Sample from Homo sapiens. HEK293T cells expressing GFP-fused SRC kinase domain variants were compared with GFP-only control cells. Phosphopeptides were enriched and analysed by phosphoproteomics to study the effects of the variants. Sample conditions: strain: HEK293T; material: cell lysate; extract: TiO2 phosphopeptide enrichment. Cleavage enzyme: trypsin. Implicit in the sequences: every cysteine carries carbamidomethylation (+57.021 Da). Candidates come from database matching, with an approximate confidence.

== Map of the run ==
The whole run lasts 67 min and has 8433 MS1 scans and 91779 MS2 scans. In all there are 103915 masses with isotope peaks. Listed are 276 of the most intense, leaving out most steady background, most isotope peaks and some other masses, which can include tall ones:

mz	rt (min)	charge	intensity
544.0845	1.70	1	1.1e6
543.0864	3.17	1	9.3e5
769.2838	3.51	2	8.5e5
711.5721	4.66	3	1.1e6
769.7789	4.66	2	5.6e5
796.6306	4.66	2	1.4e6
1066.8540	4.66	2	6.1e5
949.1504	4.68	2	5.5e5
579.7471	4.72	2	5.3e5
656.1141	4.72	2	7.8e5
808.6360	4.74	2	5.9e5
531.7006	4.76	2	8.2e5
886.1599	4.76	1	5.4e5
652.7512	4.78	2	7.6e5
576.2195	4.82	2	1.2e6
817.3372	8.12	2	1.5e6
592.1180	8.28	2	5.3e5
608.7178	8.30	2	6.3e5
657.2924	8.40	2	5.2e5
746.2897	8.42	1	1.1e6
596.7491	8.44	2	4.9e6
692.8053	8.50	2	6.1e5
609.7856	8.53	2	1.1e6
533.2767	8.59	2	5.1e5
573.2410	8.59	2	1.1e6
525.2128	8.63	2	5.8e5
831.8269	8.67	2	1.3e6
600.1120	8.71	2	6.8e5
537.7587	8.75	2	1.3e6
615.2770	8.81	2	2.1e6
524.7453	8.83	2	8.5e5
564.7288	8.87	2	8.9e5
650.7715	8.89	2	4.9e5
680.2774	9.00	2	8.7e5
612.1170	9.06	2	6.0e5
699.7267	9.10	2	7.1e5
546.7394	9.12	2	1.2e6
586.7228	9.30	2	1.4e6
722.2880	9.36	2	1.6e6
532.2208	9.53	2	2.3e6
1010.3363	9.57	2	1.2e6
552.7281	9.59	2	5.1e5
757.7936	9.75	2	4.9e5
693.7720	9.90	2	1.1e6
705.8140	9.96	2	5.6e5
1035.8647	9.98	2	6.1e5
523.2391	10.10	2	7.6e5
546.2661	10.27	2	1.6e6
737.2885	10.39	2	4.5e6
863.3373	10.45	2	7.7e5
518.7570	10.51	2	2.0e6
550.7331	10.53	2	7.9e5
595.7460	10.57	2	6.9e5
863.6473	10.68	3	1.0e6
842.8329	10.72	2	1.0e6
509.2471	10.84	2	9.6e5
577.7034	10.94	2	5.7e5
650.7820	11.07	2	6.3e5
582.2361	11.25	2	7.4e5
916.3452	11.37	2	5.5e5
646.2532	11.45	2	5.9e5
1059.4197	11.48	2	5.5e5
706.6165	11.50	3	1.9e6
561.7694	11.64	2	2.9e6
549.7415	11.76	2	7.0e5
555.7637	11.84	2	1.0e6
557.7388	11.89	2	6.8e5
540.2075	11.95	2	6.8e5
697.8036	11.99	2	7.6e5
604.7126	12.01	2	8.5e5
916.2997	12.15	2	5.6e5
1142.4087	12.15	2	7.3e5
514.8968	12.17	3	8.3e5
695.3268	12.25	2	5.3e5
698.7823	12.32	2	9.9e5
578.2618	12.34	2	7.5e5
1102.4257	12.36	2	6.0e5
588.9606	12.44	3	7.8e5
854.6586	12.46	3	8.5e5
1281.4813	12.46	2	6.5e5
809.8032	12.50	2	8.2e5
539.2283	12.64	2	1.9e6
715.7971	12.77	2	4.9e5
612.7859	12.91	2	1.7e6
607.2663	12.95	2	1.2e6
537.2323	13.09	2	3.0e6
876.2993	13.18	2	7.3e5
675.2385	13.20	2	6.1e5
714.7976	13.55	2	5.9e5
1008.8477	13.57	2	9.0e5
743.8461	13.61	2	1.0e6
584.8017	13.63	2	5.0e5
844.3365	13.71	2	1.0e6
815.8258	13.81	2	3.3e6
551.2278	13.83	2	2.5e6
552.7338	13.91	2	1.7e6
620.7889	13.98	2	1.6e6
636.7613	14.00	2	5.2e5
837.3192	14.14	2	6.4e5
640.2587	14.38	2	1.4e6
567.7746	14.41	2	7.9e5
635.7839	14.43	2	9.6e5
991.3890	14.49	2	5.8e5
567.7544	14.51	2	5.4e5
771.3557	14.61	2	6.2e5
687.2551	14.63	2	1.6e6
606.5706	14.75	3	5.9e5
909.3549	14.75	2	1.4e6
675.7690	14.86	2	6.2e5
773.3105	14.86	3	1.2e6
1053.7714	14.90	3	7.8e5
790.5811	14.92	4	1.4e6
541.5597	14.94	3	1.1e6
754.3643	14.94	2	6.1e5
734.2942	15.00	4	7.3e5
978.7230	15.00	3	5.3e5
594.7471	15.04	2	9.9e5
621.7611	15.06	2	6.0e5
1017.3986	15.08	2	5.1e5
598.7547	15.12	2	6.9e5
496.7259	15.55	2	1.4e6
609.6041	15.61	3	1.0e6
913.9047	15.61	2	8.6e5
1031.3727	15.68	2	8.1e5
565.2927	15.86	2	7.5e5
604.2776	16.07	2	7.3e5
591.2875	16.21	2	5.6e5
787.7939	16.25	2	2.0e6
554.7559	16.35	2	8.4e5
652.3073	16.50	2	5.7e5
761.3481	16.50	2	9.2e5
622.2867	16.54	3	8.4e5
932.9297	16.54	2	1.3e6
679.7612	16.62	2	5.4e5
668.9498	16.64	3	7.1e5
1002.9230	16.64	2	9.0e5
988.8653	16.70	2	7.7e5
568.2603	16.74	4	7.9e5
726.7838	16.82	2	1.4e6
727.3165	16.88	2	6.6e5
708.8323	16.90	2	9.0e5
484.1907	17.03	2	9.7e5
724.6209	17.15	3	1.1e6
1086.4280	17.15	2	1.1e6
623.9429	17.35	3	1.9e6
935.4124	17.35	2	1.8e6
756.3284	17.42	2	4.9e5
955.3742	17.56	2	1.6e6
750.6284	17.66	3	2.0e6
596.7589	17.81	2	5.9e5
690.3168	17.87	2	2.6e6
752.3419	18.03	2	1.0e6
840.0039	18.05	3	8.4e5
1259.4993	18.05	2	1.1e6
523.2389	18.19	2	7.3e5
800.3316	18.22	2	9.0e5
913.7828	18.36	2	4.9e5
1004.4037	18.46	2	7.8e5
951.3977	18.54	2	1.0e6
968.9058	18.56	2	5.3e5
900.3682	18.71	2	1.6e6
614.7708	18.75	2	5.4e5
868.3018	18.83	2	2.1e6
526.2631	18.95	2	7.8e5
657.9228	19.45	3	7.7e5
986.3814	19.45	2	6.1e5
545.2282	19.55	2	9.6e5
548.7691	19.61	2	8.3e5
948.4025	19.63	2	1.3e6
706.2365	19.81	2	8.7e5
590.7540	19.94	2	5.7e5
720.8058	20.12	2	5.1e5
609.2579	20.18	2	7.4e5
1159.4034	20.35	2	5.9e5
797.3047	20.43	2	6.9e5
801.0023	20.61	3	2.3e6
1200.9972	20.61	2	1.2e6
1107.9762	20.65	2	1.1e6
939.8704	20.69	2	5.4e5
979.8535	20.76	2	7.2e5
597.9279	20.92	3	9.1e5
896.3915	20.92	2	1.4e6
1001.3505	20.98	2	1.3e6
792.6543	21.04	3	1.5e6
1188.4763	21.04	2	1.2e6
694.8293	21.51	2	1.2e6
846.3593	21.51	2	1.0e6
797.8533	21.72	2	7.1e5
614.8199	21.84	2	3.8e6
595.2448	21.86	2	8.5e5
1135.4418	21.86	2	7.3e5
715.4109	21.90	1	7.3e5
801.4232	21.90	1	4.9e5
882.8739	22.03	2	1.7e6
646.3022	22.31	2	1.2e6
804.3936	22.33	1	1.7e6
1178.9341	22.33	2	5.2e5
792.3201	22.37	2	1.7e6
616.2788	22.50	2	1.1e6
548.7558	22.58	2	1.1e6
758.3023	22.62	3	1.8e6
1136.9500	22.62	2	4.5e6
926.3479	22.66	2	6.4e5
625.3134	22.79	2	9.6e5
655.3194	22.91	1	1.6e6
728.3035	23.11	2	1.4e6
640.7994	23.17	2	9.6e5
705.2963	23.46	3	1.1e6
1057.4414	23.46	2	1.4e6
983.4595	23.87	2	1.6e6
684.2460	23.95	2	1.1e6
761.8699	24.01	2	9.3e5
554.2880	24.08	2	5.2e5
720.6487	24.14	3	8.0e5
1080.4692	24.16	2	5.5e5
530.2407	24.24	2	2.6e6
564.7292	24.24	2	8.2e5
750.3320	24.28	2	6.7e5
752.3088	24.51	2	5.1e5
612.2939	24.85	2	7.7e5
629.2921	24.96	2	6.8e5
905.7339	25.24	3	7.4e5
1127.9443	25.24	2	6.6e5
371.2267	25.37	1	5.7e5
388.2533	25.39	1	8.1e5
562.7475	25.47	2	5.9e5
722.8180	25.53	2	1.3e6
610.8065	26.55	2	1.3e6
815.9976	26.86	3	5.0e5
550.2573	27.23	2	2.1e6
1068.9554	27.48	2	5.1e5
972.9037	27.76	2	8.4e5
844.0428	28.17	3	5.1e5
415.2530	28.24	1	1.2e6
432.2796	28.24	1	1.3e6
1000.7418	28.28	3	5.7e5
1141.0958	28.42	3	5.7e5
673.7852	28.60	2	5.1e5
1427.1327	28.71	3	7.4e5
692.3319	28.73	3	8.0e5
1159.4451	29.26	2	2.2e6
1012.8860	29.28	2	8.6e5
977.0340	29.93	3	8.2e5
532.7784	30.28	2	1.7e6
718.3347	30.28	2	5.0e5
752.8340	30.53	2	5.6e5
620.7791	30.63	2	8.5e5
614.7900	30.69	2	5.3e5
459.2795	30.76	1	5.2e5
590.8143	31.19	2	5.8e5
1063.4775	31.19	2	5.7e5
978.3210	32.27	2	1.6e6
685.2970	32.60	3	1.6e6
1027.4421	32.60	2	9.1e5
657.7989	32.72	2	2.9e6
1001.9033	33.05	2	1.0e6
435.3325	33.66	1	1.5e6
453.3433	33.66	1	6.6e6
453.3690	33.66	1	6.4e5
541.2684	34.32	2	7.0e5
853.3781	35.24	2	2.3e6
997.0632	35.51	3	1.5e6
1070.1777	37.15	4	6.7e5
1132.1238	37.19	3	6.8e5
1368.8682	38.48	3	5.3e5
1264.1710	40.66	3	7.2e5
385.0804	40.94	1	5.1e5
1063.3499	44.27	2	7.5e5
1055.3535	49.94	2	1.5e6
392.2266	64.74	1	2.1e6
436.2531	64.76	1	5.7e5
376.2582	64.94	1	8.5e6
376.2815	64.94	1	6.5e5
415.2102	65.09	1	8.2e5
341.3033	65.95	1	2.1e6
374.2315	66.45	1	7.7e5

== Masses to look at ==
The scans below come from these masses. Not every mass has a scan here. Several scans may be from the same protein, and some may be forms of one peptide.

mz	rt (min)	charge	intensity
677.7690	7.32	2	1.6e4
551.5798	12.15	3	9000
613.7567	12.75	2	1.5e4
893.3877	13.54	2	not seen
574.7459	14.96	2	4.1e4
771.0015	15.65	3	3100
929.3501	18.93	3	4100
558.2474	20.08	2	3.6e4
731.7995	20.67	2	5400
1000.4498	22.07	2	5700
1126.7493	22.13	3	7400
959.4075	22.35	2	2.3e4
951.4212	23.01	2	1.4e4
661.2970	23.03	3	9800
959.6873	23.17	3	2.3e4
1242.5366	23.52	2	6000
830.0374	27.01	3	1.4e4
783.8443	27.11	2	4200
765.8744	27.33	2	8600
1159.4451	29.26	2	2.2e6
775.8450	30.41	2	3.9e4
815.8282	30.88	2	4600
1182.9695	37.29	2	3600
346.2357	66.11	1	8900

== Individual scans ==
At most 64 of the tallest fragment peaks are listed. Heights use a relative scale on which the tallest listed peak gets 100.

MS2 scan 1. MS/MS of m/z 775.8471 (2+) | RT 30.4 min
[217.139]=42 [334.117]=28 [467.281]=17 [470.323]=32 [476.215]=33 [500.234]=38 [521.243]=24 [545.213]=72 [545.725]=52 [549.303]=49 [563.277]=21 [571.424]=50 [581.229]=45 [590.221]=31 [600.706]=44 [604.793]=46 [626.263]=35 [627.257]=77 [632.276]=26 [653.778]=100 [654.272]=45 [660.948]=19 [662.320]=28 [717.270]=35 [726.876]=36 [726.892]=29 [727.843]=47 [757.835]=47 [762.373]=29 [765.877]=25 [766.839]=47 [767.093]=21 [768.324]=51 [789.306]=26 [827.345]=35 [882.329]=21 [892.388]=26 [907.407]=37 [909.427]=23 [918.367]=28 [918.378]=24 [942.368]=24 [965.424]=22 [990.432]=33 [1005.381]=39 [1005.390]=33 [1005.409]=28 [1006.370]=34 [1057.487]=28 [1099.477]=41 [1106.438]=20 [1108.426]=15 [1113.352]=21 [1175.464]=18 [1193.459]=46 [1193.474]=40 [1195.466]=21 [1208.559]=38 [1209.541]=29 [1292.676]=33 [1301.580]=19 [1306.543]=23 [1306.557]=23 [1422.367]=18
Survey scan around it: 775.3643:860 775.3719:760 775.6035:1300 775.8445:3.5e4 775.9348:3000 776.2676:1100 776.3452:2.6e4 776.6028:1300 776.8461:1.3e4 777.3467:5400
Peaks accounted for: 653.778 -> y11^2+, 545.213 -> y9-NH3^2+, 766.839 -> prec-H2O^2+, 604.793 -> y11-H3PO4^2+, 217.139 -> a2, 1193.474 -> y10, 1208.559 -> y11-H3PO4, 907.407 -> b8-H2O, 626.263 -> y5, 1005.390 -> y8, 762.373 -> b7, 1209.541 -> b11-H3PO4, 918.367 -> y7, 789.306 -> y6, 1306.557 -> y11, 1106.438 -> y9, 1175.464 -> y10-H2O
First choice: LMLSTSEYSQS(ph)PK, probability 0.85; alternatively LMLSTSEYS(ph)QSPK, probability 0.10
Too few site-determining ions to place the modification firmly.

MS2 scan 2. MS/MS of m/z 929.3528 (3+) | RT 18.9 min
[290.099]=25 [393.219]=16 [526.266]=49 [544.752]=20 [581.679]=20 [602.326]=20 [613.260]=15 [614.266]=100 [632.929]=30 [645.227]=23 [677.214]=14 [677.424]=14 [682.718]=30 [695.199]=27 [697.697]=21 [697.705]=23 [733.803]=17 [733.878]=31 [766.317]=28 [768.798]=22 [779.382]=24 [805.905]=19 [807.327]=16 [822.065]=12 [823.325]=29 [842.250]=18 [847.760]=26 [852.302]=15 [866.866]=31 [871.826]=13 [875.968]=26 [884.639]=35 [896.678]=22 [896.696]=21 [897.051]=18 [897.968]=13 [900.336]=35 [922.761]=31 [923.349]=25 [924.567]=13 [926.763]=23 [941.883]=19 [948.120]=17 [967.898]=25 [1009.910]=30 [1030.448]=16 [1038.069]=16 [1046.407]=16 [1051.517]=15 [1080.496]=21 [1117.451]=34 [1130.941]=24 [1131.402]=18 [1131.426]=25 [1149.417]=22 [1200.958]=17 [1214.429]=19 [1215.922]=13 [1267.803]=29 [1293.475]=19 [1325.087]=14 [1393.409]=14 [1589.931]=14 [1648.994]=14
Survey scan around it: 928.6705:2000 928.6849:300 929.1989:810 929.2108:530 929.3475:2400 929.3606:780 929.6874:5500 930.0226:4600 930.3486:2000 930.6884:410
Peaks accounted for: 900.336 -> y26^3+, 1117.451 -> b12, 290.099 -> b3, 923.349 -> prec-H2O^3+, 896.696 -> prec-H3PO4^3+, 1214.429 -> b24^2+, 1046.407 -> b11, 807.327 -> y7, 613.260 -> b6
First choice: SSDVHSSGSSDAHMDASGPS(ph)DSDMPSR, probability 0.40; alternatively SSDVHSSGSSDAHMDAS(ph)GPSDSDMPSR, probability 0.10; alternatively SSDVHSSGSSDAHMDASGPSDS(ph)DMPSR, probability 0.05
Too few site-determining ions to place the modification firmly.

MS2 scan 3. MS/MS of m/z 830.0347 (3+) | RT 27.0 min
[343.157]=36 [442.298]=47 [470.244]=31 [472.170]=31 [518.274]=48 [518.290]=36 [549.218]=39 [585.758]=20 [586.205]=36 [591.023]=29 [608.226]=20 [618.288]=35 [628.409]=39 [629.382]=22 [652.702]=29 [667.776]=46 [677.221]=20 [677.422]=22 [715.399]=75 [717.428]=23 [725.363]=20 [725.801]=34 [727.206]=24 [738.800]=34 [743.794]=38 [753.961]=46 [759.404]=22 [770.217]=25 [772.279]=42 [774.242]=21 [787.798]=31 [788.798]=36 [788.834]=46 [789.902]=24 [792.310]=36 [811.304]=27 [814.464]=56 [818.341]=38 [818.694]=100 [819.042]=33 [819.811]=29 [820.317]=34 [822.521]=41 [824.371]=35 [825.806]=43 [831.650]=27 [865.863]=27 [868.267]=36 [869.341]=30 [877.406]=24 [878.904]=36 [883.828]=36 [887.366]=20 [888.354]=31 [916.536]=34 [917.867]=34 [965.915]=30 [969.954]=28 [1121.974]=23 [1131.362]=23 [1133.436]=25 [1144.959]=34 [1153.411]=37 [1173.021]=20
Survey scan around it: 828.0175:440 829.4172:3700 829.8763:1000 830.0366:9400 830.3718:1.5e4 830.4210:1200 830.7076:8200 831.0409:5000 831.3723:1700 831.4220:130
Peaks accounted for: 715.399 -> y7, 814.464 -> y8, 442.298 -> y4, 788.834 -> b15-H3PO4^2+, 743.794 -> b13^2+, 1153.411 -> b10-H2O, 586.205 -> b10^2+, 824.371 -> prec-NH3^3+, 1121.974 -> b21^2+, 887.366 -> b16^2+
First choice: EEETKTS(ph)NGDLSDSTVSADPVVK, probability 0.35; alternatively EEET(ph)KTSNGDLSDSTVSADPVVK, probability 0.30; alternatively EEETKT(ph)SNGDLSDSTVSADPVVK, probability 0.20
Too few site-determining ions to place the modification firmly.

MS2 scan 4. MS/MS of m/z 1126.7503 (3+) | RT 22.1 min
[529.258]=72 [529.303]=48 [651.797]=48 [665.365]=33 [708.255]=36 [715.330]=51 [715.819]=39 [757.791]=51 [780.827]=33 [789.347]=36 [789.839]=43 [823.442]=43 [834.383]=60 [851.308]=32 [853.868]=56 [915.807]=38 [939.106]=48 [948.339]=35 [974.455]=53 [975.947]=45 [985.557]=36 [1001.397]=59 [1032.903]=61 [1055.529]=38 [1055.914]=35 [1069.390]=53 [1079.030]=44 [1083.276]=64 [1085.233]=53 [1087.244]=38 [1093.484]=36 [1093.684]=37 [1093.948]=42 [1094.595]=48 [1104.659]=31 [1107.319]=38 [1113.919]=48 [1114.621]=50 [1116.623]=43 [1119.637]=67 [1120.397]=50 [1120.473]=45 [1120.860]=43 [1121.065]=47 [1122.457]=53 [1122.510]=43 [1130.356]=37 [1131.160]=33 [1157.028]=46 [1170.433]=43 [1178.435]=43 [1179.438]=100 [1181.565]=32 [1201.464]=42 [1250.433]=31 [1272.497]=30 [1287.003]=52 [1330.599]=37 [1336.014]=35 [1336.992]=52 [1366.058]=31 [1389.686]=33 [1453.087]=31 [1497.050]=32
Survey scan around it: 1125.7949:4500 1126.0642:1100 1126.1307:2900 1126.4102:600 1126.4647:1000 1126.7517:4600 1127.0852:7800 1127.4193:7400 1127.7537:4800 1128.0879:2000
Peaks accounted for: 529.258 -> y10^2+, 1287.003 -> y24-H3PO4^2+, 715.330 -> y13^2+, 1113.919 -> y20^2+, 1121.065 -> prec-NH3^3+, 1178.435 -> y21^2+, 708.255 -> b7, 1336.014 -> y24^2+
First choice: DGESDGFADEEES(ph)GEEGEEDQEEGREPGAGR, probability 0.60

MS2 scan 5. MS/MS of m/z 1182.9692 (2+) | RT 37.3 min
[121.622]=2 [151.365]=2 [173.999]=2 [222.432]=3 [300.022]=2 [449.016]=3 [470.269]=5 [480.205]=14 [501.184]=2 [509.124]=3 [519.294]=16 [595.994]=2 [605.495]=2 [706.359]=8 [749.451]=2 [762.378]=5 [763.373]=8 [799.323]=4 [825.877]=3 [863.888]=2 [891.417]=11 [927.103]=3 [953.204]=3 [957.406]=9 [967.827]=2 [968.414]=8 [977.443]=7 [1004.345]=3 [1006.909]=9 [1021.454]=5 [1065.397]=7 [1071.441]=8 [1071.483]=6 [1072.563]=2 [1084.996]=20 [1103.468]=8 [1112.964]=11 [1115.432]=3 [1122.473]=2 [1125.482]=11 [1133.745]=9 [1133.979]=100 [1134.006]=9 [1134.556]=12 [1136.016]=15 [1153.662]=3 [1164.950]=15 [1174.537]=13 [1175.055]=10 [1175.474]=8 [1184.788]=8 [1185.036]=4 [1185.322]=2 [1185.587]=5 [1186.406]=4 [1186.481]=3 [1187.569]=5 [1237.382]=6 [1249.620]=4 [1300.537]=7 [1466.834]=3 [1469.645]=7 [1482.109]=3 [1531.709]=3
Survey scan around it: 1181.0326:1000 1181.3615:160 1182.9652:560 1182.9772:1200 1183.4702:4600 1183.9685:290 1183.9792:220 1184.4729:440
Peaks accounted for: 1133.979 -> prec-H3PO4^2+, 519.294 -> y4, 891.417 -> y8, 1065.397 -> b9, 1300.537 -> y11, 762.378 -> y7, 799.323 -> b7
First choice: (pyro)-QDKPMDTS(ph)VLS(ph)EEGGEPFQK, probability 0.85; alternatively (pyro)-QDKPMDT(ph)SVLS(ph)EEGGEPFQK, probability 0.05
Too few site-determining ions to place the modification firmly.

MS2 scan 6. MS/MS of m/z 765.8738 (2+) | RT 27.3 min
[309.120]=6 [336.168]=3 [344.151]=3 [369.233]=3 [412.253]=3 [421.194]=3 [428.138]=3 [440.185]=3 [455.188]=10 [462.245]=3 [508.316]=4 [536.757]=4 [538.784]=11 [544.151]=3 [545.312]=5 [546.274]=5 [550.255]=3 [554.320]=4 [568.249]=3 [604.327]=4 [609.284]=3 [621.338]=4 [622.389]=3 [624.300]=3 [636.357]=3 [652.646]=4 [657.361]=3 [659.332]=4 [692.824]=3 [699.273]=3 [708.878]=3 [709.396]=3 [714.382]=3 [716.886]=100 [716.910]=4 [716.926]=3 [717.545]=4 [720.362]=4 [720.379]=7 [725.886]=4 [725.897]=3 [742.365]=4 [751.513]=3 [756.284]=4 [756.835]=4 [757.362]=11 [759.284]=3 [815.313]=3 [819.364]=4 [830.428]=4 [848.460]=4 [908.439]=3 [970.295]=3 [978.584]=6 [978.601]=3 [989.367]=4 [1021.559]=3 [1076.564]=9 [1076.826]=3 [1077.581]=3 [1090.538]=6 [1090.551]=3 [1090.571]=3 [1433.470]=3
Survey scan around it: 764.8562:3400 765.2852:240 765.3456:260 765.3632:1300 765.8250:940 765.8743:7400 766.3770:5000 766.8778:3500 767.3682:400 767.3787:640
Peaks accounted for: 716.886 -> prec-H3PO4^2+, 757.362 -> prec-NH3^2+, 538.784 -> y9^2+, 455.188 -> b4, 1076.564 -> y9, 1090.538 -> b10-H3PO4, 309.120 -> b3-H2O, 978.584 -> y9-H3PO4, 848.460 -> y7, 720.362 -> y6, 908.439 -> b8, 412.253 -> y4-H3PO4, 622.389 -> y6-H3PO4, 692.824 -> b12^2+
First choice: (pyro)-QSQQPMKPIS(ph)PVK, probability 0.99

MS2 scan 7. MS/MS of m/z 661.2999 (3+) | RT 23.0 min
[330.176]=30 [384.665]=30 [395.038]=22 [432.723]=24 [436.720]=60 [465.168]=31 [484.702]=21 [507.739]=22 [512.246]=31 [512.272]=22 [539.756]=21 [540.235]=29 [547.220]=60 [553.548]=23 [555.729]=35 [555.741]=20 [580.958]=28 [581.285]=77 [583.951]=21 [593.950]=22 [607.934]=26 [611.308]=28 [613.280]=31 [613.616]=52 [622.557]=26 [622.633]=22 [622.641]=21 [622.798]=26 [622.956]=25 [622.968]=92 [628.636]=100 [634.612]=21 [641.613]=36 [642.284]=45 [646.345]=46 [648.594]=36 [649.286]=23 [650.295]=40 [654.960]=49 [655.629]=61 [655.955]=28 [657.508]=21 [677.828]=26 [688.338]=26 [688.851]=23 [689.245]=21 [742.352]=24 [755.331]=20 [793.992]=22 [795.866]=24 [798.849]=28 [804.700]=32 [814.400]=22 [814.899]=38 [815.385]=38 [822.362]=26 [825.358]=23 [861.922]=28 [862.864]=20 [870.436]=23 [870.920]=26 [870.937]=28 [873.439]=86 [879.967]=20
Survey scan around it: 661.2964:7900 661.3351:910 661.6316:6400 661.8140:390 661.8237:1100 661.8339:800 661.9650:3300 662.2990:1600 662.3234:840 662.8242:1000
Peaks accounted for: 628.636 -> prec-H3PO4^3+, 655.629 -> prec-NH3^3+, 436.720 -> y7^2+, 547.220 -> b11-NH3^2+, 613.616 -> y16^3+ isotope, 646.345 -> y5, 642.284 -> y17^3+, 555.729 -> b11^2+, 613.280 -> y16^3+, 512.246 -> b6-H3PO4, 870.937 -> y16-H3PO4^2+ isotope, 677.828 -> y12-H2O^2+, 622.798 -> y10^2+, 742.352 -> y13-NH3^2+, 870.436 -> y16-H3PO4^2+, 825.358 -> y14-H2O^2+, 862.864 -> y15^2+
First choice: GSLGS(ph)QGAKDEPEEELQK, probability 0.80; alternatively GS(ph)LGSQGAKDEPEEELQK, probability 0.10
Too few site-determining ions to place the modification firmly.

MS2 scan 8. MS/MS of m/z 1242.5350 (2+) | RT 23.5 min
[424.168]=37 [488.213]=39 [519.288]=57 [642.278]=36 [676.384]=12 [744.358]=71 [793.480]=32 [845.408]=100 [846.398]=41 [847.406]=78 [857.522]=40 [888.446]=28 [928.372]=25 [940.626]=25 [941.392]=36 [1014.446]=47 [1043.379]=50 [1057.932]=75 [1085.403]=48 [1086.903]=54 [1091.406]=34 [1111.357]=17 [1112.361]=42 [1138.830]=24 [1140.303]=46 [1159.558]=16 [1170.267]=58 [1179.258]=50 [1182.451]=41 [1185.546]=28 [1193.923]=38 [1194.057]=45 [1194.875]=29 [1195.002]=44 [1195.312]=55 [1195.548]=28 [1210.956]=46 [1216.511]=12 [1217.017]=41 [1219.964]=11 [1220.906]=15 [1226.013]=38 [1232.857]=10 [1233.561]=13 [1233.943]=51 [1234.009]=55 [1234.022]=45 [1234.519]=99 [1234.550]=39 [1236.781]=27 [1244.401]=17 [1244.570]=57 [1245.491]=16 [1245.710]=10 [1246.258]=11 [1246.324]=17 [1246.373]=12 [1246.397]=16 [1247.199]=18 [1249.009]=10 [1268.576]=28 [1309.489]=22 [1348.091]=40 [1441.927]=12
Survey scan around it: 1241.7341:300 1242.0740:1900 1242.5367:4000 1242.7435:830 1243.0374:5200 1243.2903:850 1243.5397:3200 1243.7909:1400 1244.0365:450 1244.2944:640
Peaks accounted for: 845.408 -> y7, 1234.519 -> prec-NH3^2+ isotope, 744.358 -> y6, 1043.379 -> b10, 1234.022 -> prec-NH3^2+, 642.278 -> b7, 1159.558 -> y10
First choice: QGGSQPSSFS(ph)PGQSQVTPQDQEK, probability 0.30; alternatively QGGSQPSS(ph)FSPGQSQVTPQDQEK, probability 0.15; alternatively QGGSQPS(ph)SFSPGQSQVTPQDQEK, probability 0.05; alternatively QGGS(ph)QPSSFSPGQSQVTPQDQEK, probability 0.05
Too few site-determining ions to place the modification firmly.

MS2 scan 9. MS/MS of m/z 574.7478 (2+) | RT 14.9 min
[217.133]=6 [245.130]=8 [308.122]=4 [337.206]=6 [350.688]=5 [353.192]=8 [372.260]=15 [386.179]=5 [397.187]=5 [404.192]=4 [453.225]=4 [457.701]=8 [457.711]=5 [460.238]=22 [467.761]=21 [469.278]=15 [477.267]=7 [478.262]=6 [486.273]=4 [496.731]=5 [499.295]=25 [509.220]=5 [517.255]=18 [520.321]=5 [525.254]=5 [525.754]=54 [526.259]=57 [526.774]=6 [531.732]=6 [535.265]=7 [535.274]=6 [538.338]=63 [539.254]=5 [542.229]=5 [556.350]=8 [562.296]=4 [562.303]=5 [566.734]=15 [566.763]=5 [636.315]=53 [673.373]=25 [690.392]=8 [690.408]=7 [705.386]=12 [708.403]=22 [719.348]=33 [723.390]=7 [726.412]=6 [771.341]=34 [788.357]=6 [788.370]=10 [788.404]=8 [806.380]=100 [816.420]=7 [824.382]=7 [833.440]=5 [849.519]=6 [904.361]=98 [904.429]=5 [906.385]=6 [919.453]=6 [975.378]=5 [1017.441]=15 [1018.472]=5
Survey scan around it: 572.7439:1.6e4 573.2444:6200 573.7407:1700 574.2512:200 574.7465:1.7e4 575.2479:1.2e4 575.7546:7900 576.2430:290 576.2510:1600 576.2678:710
Peaks accounted for: 806.380 -> y7-H3PO4, 904.361 -> y7, 538.338 -> y5-H3PO4, 526.259 -> prec-H3PO4^2+ isotope, 525.754 -> prec-H3PO4^2+, 636.315 -> y5, 719.348 -> y6-H3PO4, 460.238 -> y8-H3PO4^2+, 1017.441 -> y8, 372.260 -> y3, 245.130 -> b2, 217.133 -> a2, 919.453 -> y8-H3PO4, 539.254 -> y4, 509.220 -> y8^2+
First choice: MIST(ph)PS(ph)PKK, probability 0.98

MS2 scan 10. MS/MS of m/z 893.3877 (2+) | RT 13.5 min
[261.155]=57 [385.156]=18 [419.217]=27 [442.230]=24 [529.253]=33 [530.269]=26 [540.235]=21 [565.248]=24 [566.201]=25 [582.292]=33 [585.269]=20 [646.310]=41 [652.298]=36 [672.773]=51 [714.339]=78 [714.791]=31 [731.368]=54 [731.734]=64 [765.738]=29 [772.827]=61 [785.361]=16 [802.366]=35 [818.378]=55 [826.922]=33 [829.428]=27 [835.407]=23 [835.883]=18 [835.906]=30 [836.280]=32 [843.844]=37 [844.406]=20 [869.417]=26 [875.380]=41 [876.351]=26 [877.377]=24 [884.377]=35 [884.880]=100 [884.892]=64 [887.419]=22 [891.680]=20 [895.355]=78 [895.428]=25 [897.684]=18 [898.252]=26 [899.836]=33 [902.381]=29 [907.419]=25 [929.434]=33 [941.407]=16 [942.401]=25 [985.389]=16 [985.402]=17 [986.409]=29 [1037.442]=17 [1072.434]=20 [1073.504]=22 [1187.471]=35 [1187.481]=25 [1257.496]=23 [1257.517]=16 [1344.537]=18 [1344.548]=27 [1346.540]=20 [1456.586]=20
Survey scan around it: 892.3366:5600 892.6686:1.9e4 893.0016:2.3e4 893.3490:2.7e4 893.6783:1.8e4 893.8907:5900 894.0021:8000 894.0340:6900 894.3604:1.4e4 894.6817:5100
Peaks accounted for: 884.880 -> prec-NH3^2+, 714.339 -> b7, 772.827 -> y16^2+, 261.155 -> y3, 731.368 -> y8, 672.773 -> y14^2+, 884.377 -> prec-H2O^2+, 529.253 -> b5, 582.292 -> b6-H2O, 1344.548 -> y14, 419.217 -> y5, 442.230 -> b4, 887.419 -> y10-H3PO4, 1456.586 -> y15-NH3, 844.406 -> prec-H3PO4^2+, 1072.434 -> y11, 985.402 -> y10, 1257.517 -> y13
First choice: QIAESANSSS(ph)PQSSAGGK, probability 0.55; alternatively QIAESANSS(ph)SPQSSAGGK, probability 0.25
Too few site-determining ions to place the modification firmly.

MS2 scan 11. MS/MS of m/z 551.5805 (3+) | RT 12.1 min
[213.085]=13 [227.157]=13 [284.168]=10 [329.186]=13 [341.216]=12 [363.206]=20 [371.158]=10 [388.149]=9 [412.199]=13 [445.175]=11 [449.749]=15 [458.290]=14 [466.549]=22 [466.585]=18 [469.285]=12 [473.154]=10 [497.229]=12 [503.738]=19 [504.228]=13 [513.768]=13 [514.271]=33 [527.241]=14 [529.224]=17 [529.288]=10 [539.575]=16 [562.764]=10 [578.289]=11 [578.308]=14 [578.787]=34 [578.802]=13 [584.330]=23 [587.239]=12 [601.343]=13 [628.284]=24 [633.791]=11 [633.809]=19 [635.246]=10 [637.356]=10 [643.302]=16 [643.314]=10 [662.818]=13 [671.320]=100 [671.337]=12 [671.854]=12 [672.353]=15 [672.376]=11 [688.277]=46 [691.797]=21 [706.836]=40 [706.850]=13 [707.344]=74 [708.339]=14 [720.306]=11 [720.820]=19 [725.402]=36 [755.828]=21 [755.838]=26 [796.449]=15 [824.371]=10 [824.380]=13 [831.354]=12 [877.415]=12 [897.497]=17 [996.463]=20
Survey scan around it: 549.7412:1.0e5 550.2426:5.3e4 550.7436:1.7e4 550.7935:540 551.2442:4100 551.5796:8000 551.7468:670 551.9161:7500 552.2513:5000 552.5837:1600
Peaks accounted for: 671.320 -> y14-H3PO4^2+, 706.836 -> y15-H3PO4^2+, 725.402 -> y8-H3PO4, 691.797 -> y13^2+, 755.828 -> y15^2+, 363.206 -> y8-H3PO4^2+, 529.224 -> b6, 897.497 -> y10-H3PO4, 796.449 -> y9-H3PO4, 412.199 -> y8^2+, 513.768 -> y11-H3PO4^2+, 578.289 -> y12-H3PO4^2+, 720.306 -> y14^2+, 562.764 -> y11^2+
First choice: AAAGEEETAAAGS(ph)PGRK, probability 0.85; alternatively AAAGEEET(ph)AAAGSPGRK, probability 0.10
Too few site-determining ions to place the modification firmly.

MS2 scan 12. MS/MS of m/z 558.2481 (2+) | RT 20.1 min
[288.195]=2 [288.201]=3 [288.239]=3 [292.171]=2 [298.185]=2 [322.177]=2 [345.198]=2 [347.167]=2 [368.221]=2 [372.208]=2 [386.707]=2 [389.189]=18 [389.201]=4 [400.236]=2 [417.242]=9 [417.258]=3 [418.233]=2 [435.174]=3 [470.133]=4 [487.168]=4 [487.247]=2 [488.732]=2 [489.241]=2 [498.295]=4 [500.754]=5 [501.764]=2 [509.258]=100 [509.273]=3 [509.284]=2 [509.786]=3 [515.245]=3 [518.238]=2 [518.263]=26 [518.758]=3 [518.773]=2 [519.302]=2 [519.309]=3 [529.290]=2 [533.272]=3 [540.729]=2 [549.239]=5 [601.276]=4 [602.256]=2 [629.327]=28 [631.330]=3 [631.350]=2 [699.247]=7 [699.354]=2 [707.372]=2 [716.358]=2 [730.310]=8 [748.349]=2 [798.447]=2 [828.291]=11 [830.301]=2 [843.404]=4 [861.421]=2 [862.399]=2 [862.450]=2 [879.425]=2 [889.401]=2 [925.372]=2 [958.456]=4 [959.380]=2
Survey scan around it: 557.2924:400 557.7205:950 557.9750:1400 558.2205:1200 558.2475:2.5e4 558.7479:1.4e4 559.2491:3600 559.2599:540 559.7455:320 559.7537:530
Peaks accounted for: 509.258 -> prec-H3PO4^2+, 629.327 -> y5, 389.189 -> b3-H3PO4, 828.291 -> b6, 417.242 -> y3, 730.310 -> b6-H3PO4, 699.247 -> b5, 549.239 -> prec-H2O^2+, 843.404 -> b7-H3PO4, 601.276 -> b5-H3PO4, 487.168 -> b3, 288.201 -> y2, 515.245 -> y4-NH3, 292.171 -> a2, 959.380 -> y7
First choice: RYS(ph)PDELR, probability 0.99

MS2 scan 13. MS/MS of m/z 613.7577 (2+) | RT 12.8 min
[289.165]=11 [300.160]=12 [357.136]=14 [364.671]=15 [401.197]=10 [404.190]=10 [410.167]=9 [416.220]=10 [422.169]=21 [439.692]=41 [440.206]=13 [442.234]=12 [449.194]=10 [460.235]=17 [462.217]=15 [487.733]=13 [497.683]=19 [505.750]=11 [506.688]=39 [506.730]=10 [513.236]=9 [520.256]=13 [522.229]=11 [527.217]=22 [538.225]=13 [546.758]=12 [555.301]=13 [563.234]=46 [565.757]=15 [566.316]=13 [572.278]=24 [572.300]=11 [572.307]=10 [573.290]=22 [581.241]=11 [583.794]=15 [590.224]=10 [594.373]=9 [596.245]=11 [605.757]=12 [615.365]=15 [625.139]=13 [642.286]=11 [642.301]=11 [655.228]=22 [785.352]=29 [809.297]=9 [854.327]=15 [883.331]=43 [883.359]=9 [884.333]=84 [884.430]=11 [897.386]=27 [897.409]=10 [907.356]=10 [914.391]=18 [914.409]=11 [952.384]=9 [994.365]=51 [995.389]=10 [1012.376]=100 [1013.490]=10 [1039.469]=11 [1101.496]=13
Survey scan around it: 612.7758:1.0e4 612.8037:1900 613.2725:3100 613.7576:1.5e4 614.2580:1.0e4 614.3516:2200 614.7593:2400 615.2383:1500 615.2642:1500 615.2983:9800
Peaks accounted for: 1012.376 -> y9, 994.365 -> y9-H2O, 563.234 -> y10^2+, 883.331 -> y8, 506.688 -> y9^2+, 785.352 -> y8-H3PO4, 572.278 -> y5, 655.228 -> b6, 497.683 -> y9-H2O^2+, 914.391 -> y9-H3PO4, 364.671 -> y7-H3PO4^2+, 289.165 -> y2, 404.190 -> y3, 401.197 -> b4, 809.297 -> y7-NH3
First choice: TIEGSS(ph)PADNR, probability 0.75; alternatively TIEGS(ph)SPADNR, probability 0.20
Too few site-determining ions to place the modification firmly.

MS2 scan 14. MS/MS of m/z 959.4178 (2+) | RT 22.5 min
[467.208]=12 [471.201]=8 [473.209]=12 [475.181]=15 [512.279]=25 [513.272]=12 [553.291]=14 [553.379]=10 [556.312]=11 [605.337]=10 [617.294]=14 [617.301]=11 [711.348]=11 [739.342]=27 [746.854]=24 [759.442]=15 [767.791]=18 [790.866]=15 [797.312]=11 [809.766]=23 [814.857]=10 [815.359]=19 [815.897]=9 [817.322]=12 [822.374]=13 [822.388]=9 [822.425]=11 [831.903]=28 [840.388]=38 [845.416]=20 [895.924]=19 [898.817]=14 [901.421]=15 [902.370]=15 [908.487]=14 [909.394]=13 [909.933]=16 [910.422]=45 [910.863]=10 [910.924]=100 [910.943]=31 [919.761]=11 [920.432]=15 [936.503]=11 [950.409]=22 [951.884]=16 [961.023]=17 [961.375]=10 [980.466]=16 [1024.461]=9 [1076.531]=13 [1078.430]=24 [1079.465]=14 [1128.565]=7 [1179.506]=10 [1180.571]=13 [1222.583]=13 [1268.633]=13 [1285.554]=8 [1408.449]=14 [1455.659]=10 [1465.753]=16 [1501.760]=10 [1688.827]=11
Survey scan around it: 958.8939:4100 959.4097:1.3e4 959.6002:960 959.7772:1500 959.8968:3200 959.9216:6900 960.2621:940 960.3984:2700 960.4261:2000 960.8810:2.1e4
Peaks accounted for: 910.422 -> prec-H3PO4^2+, 840.388 -> b8, 739.342 -> b7, 512.279 -> b11-H3PO4^2+, 1078.430 -> y9, 950.409 -> prec-H2O^2+, 980.466 -> y9-H3PO4, 1180.571 -> y11-H3PO4, 822.374 -> b8-H2O, 797.312 -> y6, 711.348 -> a7, 1179.506 -> y10, 1024.461 -> b10
First choice: KGSLSS(ph)VTPSPT(ph)PENEK, probability 0.30; alternatively KGSLS(ph)SVTPSPT(ph)PENEK, probability 0.25; alternatively KGS(ph)LSSVTPSPT(ph)PENEK, probability 0.25
Too few site-determining ions to place the modification firmly.

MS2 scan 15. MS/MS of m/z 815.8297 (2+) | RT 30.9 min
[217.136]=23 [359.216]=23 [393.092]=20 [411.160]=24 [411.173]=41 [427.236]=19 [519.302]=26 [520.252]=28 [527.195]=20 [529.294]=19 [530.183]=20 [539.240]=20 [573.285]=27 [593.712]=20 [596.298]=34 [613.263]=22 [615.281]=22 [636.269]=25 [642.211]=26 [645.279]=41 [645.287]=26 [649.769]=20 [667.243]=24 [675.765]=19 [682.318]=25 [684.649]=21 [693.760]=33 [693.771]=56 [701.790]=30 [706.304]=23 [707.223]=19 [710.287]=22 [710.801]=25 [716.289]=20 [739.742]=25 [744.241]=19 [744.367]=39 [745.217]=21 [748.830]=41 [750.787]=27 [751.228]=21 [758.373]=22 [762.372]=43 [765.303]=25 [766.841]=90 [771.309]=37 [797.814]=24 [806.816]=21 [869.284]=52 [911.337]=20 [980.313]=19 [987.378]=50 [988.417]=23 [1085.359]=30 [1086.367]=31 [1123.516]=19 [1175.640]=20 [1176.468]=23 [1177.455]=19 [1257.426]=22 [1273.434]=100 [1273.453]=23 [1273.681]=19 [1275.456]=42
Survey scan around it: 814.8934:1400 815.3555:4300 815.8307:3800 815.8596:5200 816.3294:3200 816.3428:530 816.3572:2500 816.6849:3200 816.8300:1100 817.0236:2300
Relative to scan 1, the neutral mass is about 79.97 Da heavier. Shared peaks include scan 1's b7. Moved by the same mass, divided by the ion's charge: that scan's y6 to 869.284, y8 to 1085.359, y10 to 1273.434, y11^2+ to 693.760.
Peaks accounted for: 1273.434 -> y10, 766.841 -> prec-H3PO4^2+, 869.284 -> y6, 987.378 -> b8-H2O, 762.372 -> b7, 744.367 -> b7-H2O, 771.309 -> y6-H3PO4, 693.760 -> y11^2+, 1086.367 -> y8 isotope, 1085.359 -> y8, 411.160 -> y3, 217.136 -> a2, 710.287 -> y12-H3PO4^2+, 806.816 -> prec-H2O^2+, 593.712 -> y9^2+, 980.313 -> y7-H2O, 427.236 -> b4-H2O
First choice: LMLSTSEY(ph)SQS(ph)PK, probability 0.70; alternatively LMLSTSEYS(ph)QS(ph)PK, probability 0.30
Too few site-determining ions to place the modification firmly.

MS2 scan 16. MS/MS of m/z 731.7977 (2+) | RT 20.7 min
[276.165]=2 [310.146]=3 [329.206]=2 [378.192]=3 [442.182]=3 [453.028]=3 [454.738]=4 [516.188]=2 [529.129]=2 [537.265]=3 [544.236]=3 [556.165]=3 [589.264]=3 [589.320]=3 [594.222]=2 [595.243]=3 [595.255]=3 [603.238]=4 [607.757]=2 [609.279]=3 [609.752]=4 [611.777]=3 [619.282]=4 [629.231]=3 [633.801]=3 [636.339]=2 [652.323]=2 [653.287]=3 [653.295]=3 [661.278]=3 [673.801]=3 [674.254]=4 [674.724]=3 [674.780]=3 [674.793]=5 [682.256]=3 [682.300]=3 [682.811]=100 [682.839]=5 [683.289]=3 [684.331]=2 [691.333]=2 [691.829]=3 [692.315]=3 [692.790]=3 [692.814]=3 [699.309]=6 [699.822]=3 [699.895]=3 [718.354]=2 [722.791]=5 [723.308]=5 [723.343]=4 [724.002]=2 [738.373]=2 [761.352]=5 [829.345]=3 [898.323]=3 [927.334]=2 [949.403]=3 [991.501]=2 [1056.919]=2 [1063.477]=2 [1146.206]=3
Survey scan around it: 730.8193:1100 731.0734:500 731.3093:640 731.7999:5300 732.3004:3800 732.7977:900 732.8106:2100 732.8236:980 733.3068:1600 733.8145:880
Peaks accounted for: 682.811 -> prec-H3PO4^2+, 722.791 -> prec-H2O^2+, 609.752 -> b11-H3PO4^2+, 537.265 -> y4, 595.243 -> y9^2+, 594.222 -> b10^2+, 636.339 -> y5
First choice: SADS(ph)DRDVFNEK, probability 0.25; alternatively S(ph)ADSDRDVFNEK, probability 0.20
Too few site-determining ions to place the modification firmly.

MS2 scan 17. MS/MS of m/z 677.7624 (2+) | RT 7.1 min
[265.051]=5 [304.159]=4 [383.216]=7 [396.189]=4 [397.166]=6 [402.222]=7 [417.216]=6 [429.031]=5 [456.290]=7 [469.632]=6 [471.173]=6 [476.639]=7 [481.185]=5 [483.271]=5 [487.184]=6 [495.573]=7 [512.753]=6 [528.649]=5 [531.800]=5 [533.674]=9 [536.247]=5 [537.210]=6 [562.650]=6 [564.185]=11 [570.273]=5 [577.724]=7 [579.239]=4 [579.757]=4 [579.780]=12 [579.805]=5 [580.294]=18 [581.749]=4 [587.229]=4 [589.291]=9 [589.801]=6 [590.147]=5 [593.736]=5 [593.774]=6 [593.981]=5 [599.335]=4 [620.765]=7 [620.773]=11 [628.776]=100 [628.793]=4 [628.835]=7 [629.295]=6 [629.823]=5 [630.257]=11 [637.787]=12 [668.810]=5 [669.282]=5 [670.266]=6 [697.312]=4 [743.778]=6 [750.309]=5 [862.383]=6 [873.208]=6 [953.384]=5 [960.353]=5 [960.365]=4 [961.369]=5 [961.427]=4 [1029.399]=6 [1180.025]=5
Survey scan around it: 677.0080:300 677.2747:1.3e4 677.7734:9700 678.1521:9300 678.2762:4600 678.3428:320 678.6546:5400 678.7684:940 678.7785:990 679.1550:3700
Peaks accounted for: 628.776 -> prec-H3PO4^2+, 564.185 -> y8^2+, 862.383 -> y7-H3PO4, 1029.399 -> y8-H3PO4, 960.353 -> y7, 953.384 -> b8-H3PO4, 579.239 -> y9-H3PO4^2+, 304.159 -> y2
First choice: VKS(ph)PS(ph)PKS(ph)ER, probability 0.50

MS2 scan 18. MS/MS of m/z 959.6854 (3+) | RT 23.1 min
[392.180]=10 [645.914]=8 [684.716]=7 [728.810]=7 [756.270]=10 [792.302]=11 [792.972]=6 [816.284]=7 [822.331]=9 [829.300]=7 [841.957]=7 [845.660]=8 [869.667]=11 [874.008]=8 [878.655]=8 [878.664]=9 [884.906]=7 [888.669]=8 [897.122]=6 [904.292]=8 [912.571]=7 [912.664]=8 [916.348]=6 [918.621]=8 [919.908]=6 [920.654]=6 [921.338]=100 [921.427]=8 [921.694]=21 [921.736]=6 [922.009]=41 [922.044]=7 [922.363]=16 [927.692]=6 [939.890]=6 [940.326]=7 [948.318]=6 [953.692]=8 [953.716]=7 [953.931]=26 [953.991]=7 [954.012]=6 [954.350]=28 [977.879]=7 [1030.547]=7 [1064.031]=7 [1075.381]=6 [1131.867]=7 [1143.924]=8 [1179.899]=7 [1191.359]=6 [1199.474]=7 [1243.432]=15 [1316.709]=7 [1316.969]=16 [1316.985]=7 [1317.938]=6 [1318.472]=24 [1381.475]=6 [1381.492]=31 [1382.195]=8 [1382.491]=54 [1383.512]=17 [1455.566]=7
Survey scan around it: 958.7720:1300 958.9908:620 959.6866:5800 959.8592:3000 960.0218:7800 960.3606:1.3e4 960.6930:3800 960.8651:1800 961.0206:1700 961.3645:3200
Peaks accounted for: 921.338 -> y23^3+, 1381.492 -> b23^2+, 1316.969 -> b22^2+, 1243.432 -> b21^2+, 392.180 -> y3, 953.692 -> prec-H2O^3+, 904.292 -> b15^2+, 1199.474 -> y10, 954.012 -> prec-NH3^3+
First choice: DTHEDHDTS(ph)TENTDESNHDPQFEP, probability 0.15; alternatively DT(ph)HEDHDTSTENTDESNHDPQFEP, probability 0.10; alternatively DTHEDHDTSTENT(ph)DESNHDPQFEP, probability 0.05; alternatively DTHEDHDT(ph)STENTDESNHDPQFEP, probability 0.05
Too few site-determining ions to place the modification firmly.

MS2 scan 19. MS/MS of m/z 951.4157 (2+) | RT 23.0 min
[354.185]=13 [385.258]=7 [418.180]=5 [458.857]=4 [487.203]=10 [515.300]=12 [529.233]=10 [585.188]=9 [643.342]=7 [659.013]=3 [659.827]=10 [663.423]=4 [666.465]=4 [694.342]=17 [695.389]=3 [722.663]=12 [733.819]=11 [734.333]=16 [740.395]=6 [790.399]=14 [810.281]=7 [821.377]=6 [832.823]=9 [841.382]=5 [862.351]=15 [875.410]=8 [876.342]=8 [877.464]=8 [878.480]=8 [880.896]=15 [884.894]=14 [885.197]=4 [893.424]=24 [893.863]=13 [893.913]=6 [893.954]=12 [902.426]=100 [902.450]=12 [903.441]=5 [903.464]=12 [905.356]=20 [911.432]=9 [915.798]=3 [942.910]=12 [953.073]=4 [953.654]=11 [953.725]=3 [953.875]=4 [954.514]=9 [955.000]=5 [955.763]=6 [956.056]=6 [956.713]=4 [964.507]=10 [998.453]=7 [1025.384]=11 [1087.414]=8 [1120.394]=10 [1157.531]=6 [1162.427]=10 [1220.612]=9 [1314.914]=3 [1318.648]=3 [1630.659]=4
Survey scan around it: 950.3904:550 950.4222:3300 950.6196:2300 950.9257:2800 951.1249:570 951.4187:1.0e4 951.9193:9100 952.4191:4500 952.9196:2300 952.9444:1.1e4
Peaks accounted for: 902.426 -> prec-H3PO4^2+, 942.910 -> prec-NH3^2+, 1025.384 -> b11, 733.819 -> y13-H2O^2+, 487.203 -> b6-H3PO4, 1162.427 -> b12, 1220.612 -> y11, 877.464 -> y7, 810.281 -> b9, 385.258 -> y3, 643.342 -> y5, 740.395 -> y6, 418.180 -> b5, 1630.659 -> b16
First choice: AAGMSS(ph)PGAQSHPEELPR, probability 0.65; alternatively AAGMSSPGAQS(ph)HPEELPR, probability 0.20; alternatively AAGMS(ph)SPGAQSHPEELPR, probability 0.10
Too few site-determining ions to place the modification firmly.

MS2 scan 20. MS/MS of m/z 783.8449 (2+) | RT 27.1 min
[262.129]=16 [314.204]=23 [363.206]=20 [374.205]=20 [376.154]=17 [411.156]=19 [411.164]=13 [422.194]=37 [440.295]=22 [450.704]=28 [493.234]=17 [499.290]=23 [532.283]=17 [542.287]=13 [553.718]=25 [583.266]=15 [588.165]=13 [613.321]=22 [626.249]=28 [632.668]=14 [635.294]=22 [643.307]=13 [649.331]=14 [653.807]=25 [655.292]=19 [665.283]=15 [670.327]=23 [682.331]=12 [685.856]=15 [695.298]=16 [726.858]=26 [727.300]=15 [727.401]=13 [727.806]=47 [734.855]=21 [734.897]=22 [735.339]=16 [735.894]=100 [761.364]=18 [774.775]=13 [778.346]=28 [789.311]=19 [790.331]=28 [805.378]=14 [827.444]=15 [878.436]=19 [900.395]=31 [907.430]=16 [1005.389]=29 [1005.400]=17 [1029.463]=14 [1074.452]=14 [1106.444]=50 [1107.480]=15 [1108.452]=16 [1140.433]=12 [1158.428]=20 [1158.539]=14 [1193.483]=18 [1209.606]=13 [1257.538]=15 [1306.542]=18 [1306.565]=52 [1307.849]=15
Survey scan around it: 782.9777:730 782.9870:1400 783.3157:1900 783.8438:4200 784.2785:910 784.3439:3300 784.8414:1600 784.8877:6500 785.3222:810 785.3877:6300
Peaks accounted for: 1306.565 -> y11, 1106.444 -> y9, 1005.389 -> y8, 553.718 -> y9^2+, 734.855 -> prec-H3PO4^2+, 374.205 -> b3, 789.311 -> y6, 1193.483 -> y10, 695.298 -> y12-CH4SO^2+, 727.300 -> y12^2+, 649.331 -> b6
First choice: LM(ox)LSTSEY(ph)SQSPK, probability 0.50; alternatively LM(ox)LSTSEYSQS(ph)PK, probability 0.45
Too few site-determining ions to place the modification firmly.

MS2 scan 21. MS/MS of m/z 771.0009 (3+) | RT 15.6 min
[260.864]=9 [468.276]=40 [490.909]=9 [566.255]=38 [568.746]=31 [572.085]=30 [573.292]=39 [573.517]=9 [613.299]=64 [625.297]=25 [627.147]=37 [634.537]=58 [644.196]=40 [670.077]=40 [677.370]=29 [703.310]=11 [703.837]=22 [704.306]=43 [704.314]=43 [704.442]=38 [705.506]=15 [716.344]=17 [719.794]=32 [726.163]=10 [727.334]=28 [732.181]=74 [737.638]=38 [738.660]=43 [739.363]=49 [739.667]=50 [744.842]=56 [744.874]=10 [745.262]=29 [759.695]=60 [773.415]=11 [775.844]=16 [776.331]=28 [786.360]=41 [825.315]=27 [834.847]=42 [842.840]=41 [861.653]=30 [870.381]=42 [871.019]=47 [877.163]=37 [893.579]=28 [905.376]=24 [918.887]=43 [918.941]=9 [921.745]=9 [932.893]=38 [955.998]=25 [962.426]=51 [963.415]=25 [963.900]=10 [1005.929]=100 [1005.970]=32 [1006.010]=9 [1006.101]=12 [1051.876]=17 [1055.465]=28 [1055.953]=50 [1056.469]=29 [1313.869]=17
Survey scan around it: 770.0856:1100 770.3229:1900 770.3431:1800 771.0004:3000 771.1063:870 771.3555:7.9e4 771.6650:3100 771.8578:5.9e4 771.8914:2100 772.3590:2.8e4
Peaks accounted for: nothing assigned
First choice: unknown

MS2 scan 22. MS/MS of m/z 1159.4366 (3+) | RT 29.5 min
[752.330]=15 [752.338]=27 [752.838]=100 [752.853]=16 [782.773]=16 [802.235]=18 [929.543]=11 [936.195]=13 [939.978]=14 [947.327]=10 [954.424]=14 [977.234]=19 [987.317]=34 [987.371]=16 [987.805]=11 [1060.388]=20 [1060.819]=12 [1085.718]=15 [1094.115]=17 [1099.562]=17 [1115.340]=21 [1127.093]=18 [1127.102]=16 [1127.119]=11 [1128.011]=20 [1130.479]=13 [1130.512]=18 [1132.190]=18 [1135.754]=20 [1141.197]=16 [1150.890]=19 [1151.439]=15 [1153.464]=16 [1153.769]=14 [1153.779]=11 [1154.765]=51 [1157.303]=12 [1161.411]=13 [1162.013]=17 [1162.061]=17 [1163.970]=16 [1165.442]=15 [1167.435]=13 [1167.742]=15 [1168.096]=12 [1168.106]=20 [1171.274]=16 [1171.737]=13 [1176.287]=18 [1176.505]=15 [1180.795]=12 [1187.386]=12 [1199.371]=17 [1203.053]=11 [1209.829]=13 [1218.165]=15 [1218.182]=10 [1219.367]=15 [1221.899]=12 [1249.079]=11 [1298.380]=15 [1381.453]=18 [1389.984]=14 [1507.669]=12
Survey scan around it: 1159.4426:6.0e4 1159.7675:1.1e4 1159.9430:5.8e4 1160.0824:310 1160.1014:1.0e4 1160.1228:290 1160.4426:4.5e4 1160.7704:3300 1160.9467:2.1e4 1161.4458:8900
Peaks accounted for: nothing assigned
First choice: no peptide assigned

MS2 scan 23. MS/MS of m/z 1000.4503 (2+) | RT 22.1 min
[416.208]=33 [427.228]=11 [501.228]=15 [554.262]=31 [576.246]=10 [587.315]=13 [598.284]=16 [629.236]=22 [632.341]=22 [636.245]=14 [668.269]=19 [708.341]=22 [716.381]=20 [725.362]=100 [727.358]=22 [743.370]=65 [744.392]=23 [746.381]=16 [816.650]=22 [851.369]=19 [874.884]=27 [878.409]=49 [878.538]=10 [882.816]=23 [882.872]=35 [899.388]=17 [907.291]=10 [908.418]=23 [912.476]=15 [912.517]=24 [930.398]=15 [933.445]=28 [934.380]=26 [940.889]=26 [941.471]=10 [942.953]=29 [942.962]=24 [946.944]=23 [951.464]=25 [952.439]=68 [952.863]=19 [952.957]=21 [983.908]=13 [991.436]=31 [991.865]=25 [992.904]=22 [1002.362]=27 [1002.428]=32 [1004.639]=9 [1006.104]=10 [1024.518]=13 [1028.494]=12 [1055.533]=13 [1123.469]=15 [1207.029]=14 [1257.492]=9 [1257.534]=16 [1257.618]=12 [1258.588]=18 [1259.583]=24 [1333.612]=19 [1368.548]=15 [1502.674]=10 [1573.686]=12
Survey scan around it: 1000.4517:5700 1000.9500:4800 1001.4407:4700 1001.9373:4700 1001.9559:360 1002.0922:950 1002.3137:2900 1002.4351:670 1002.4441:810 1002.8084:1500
Peaks accounted for: 725.362 -> b8-H2O, 743.370 -> b8, 878.409 -> y7, 991.436 -> prec-H2O^2+, 951.464 -> prec-H3PO4^2+, 668.269 -> y5, 851.369 -> y14^2+, 899.388 -> y16-H2O^2+, 1257.534 -> y10, 598.284 -> b7-NH3, 1368.548 -> y11-NH3, 1024.518 -> b11-H3PO4, 1573.686 -> y13, 427.228 -> b5, 941.471 -> b10, 1502.674 -> b15-H3PO4, 576.246 -> internal PLTS(ph)P
First choice: LAGGQTSQPTT(ph)PLTS(ph)PQR, probability 0.75; alternatively LAGGQTSQPTT(ph)PLT(ph)SPQR, probability 0.10
Too few site-determining ions to place the modification firmly.

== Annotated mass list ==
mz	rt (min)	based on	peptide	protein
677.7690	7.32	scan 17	VKS(ph)PS(ph)PKS(ph)ER (uncertain)	U2SURP, if the peptide is right
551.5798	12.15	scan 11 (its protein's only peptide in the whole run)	AAAGEEETAAAGS(ph)PGRK (site uncertain)	CREBZF (rests on one peptide)
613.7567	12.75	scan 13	TIEGSS(ph)PADNR (site uncertain)	MTMR6
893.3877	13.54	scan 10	QIAESANSSS(ph)PQSSAGGK (site uncertain)	HELZ
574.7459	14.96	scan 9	MIST(ph)PS(ph)PKK	NCBP3
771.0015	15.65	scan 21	unknown	-
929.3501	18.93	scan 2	SSDVHSSGSSDAHMDASGPS(ph)DSDMPSR (only a guess)	U2SURP, if the peptide is right
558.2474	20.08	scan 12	RYS(ph)PDELR	PHF10
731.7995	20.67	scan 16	SADS(ph)DRDVFNEK (only a guess)	PPWD1, if the peptide is right
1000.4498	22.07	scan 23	LAGGQTSQPTT(ph)PLTS(ph)PQR (site uncertain)	UBE4B
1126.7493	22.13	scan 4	DGESDGFADEEES(ph)GEEGEEDQEEGREPGAGR (uncertain)	NES, if the peptide is right
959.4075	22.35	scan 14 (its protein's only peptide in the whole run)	KGSLSS(ph)VTPSPT(ph)PENEK (only a guess)	APBB2, if the peptide is right (rests on one peptide)
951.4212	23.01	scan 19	AAGMSS(ph)PGAQSHPEELPR (site uncertain)	MYO9B
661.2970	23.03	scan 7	GSLGS(ph)QGAKDEPEEELQK (site uncertain)	TCOF1
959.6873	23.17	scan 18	DTHEDHDTS(ph)TENTDESNHDPQFEP (only a guess)	RANBP1, if the peptide is right
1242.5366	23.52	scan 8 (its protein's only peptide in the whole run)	QGGSQPSSFS(ph)PGQSQVTPQDQEK (only a guess)	CSTF2T, if the peptide is right (rests on one peptide)
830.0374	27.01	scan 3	EEETKTS(ph)NGDLSDSTVSADPVVK (only a guess)	WASHC4, if the peptide is right
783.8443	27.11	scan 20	LM(ox)LSTSEY(ph)SQSPK (site uncertain)	TP53BP1
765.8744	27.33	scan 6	(pyro)-QSQQPMKPIS(ph)PVK	TP53BP1
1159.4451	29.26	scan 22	unknown	-
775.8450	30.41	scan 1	LMLSTSEYSQS(ph)PK (site uncertain)	TP53BP1
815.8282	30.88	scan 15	LMLSTSEY(ph)SQS(ph)PK (site uncertain)	TP53BP1
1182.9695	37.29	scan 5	(pyro)-QDKPMDTS(ph)VLS(ph)EEGGEPFQK (site uncertain)	TP53BP1
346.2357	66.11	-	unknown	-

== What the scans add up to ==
- Scans 1, 5, 6, 15 and 20: 3 peptides of TP53-binding protein 1 (TP53BP1, Q12888). These scans cover residues 388-407, 515-527 and 1085-1097 of its 1972 residues.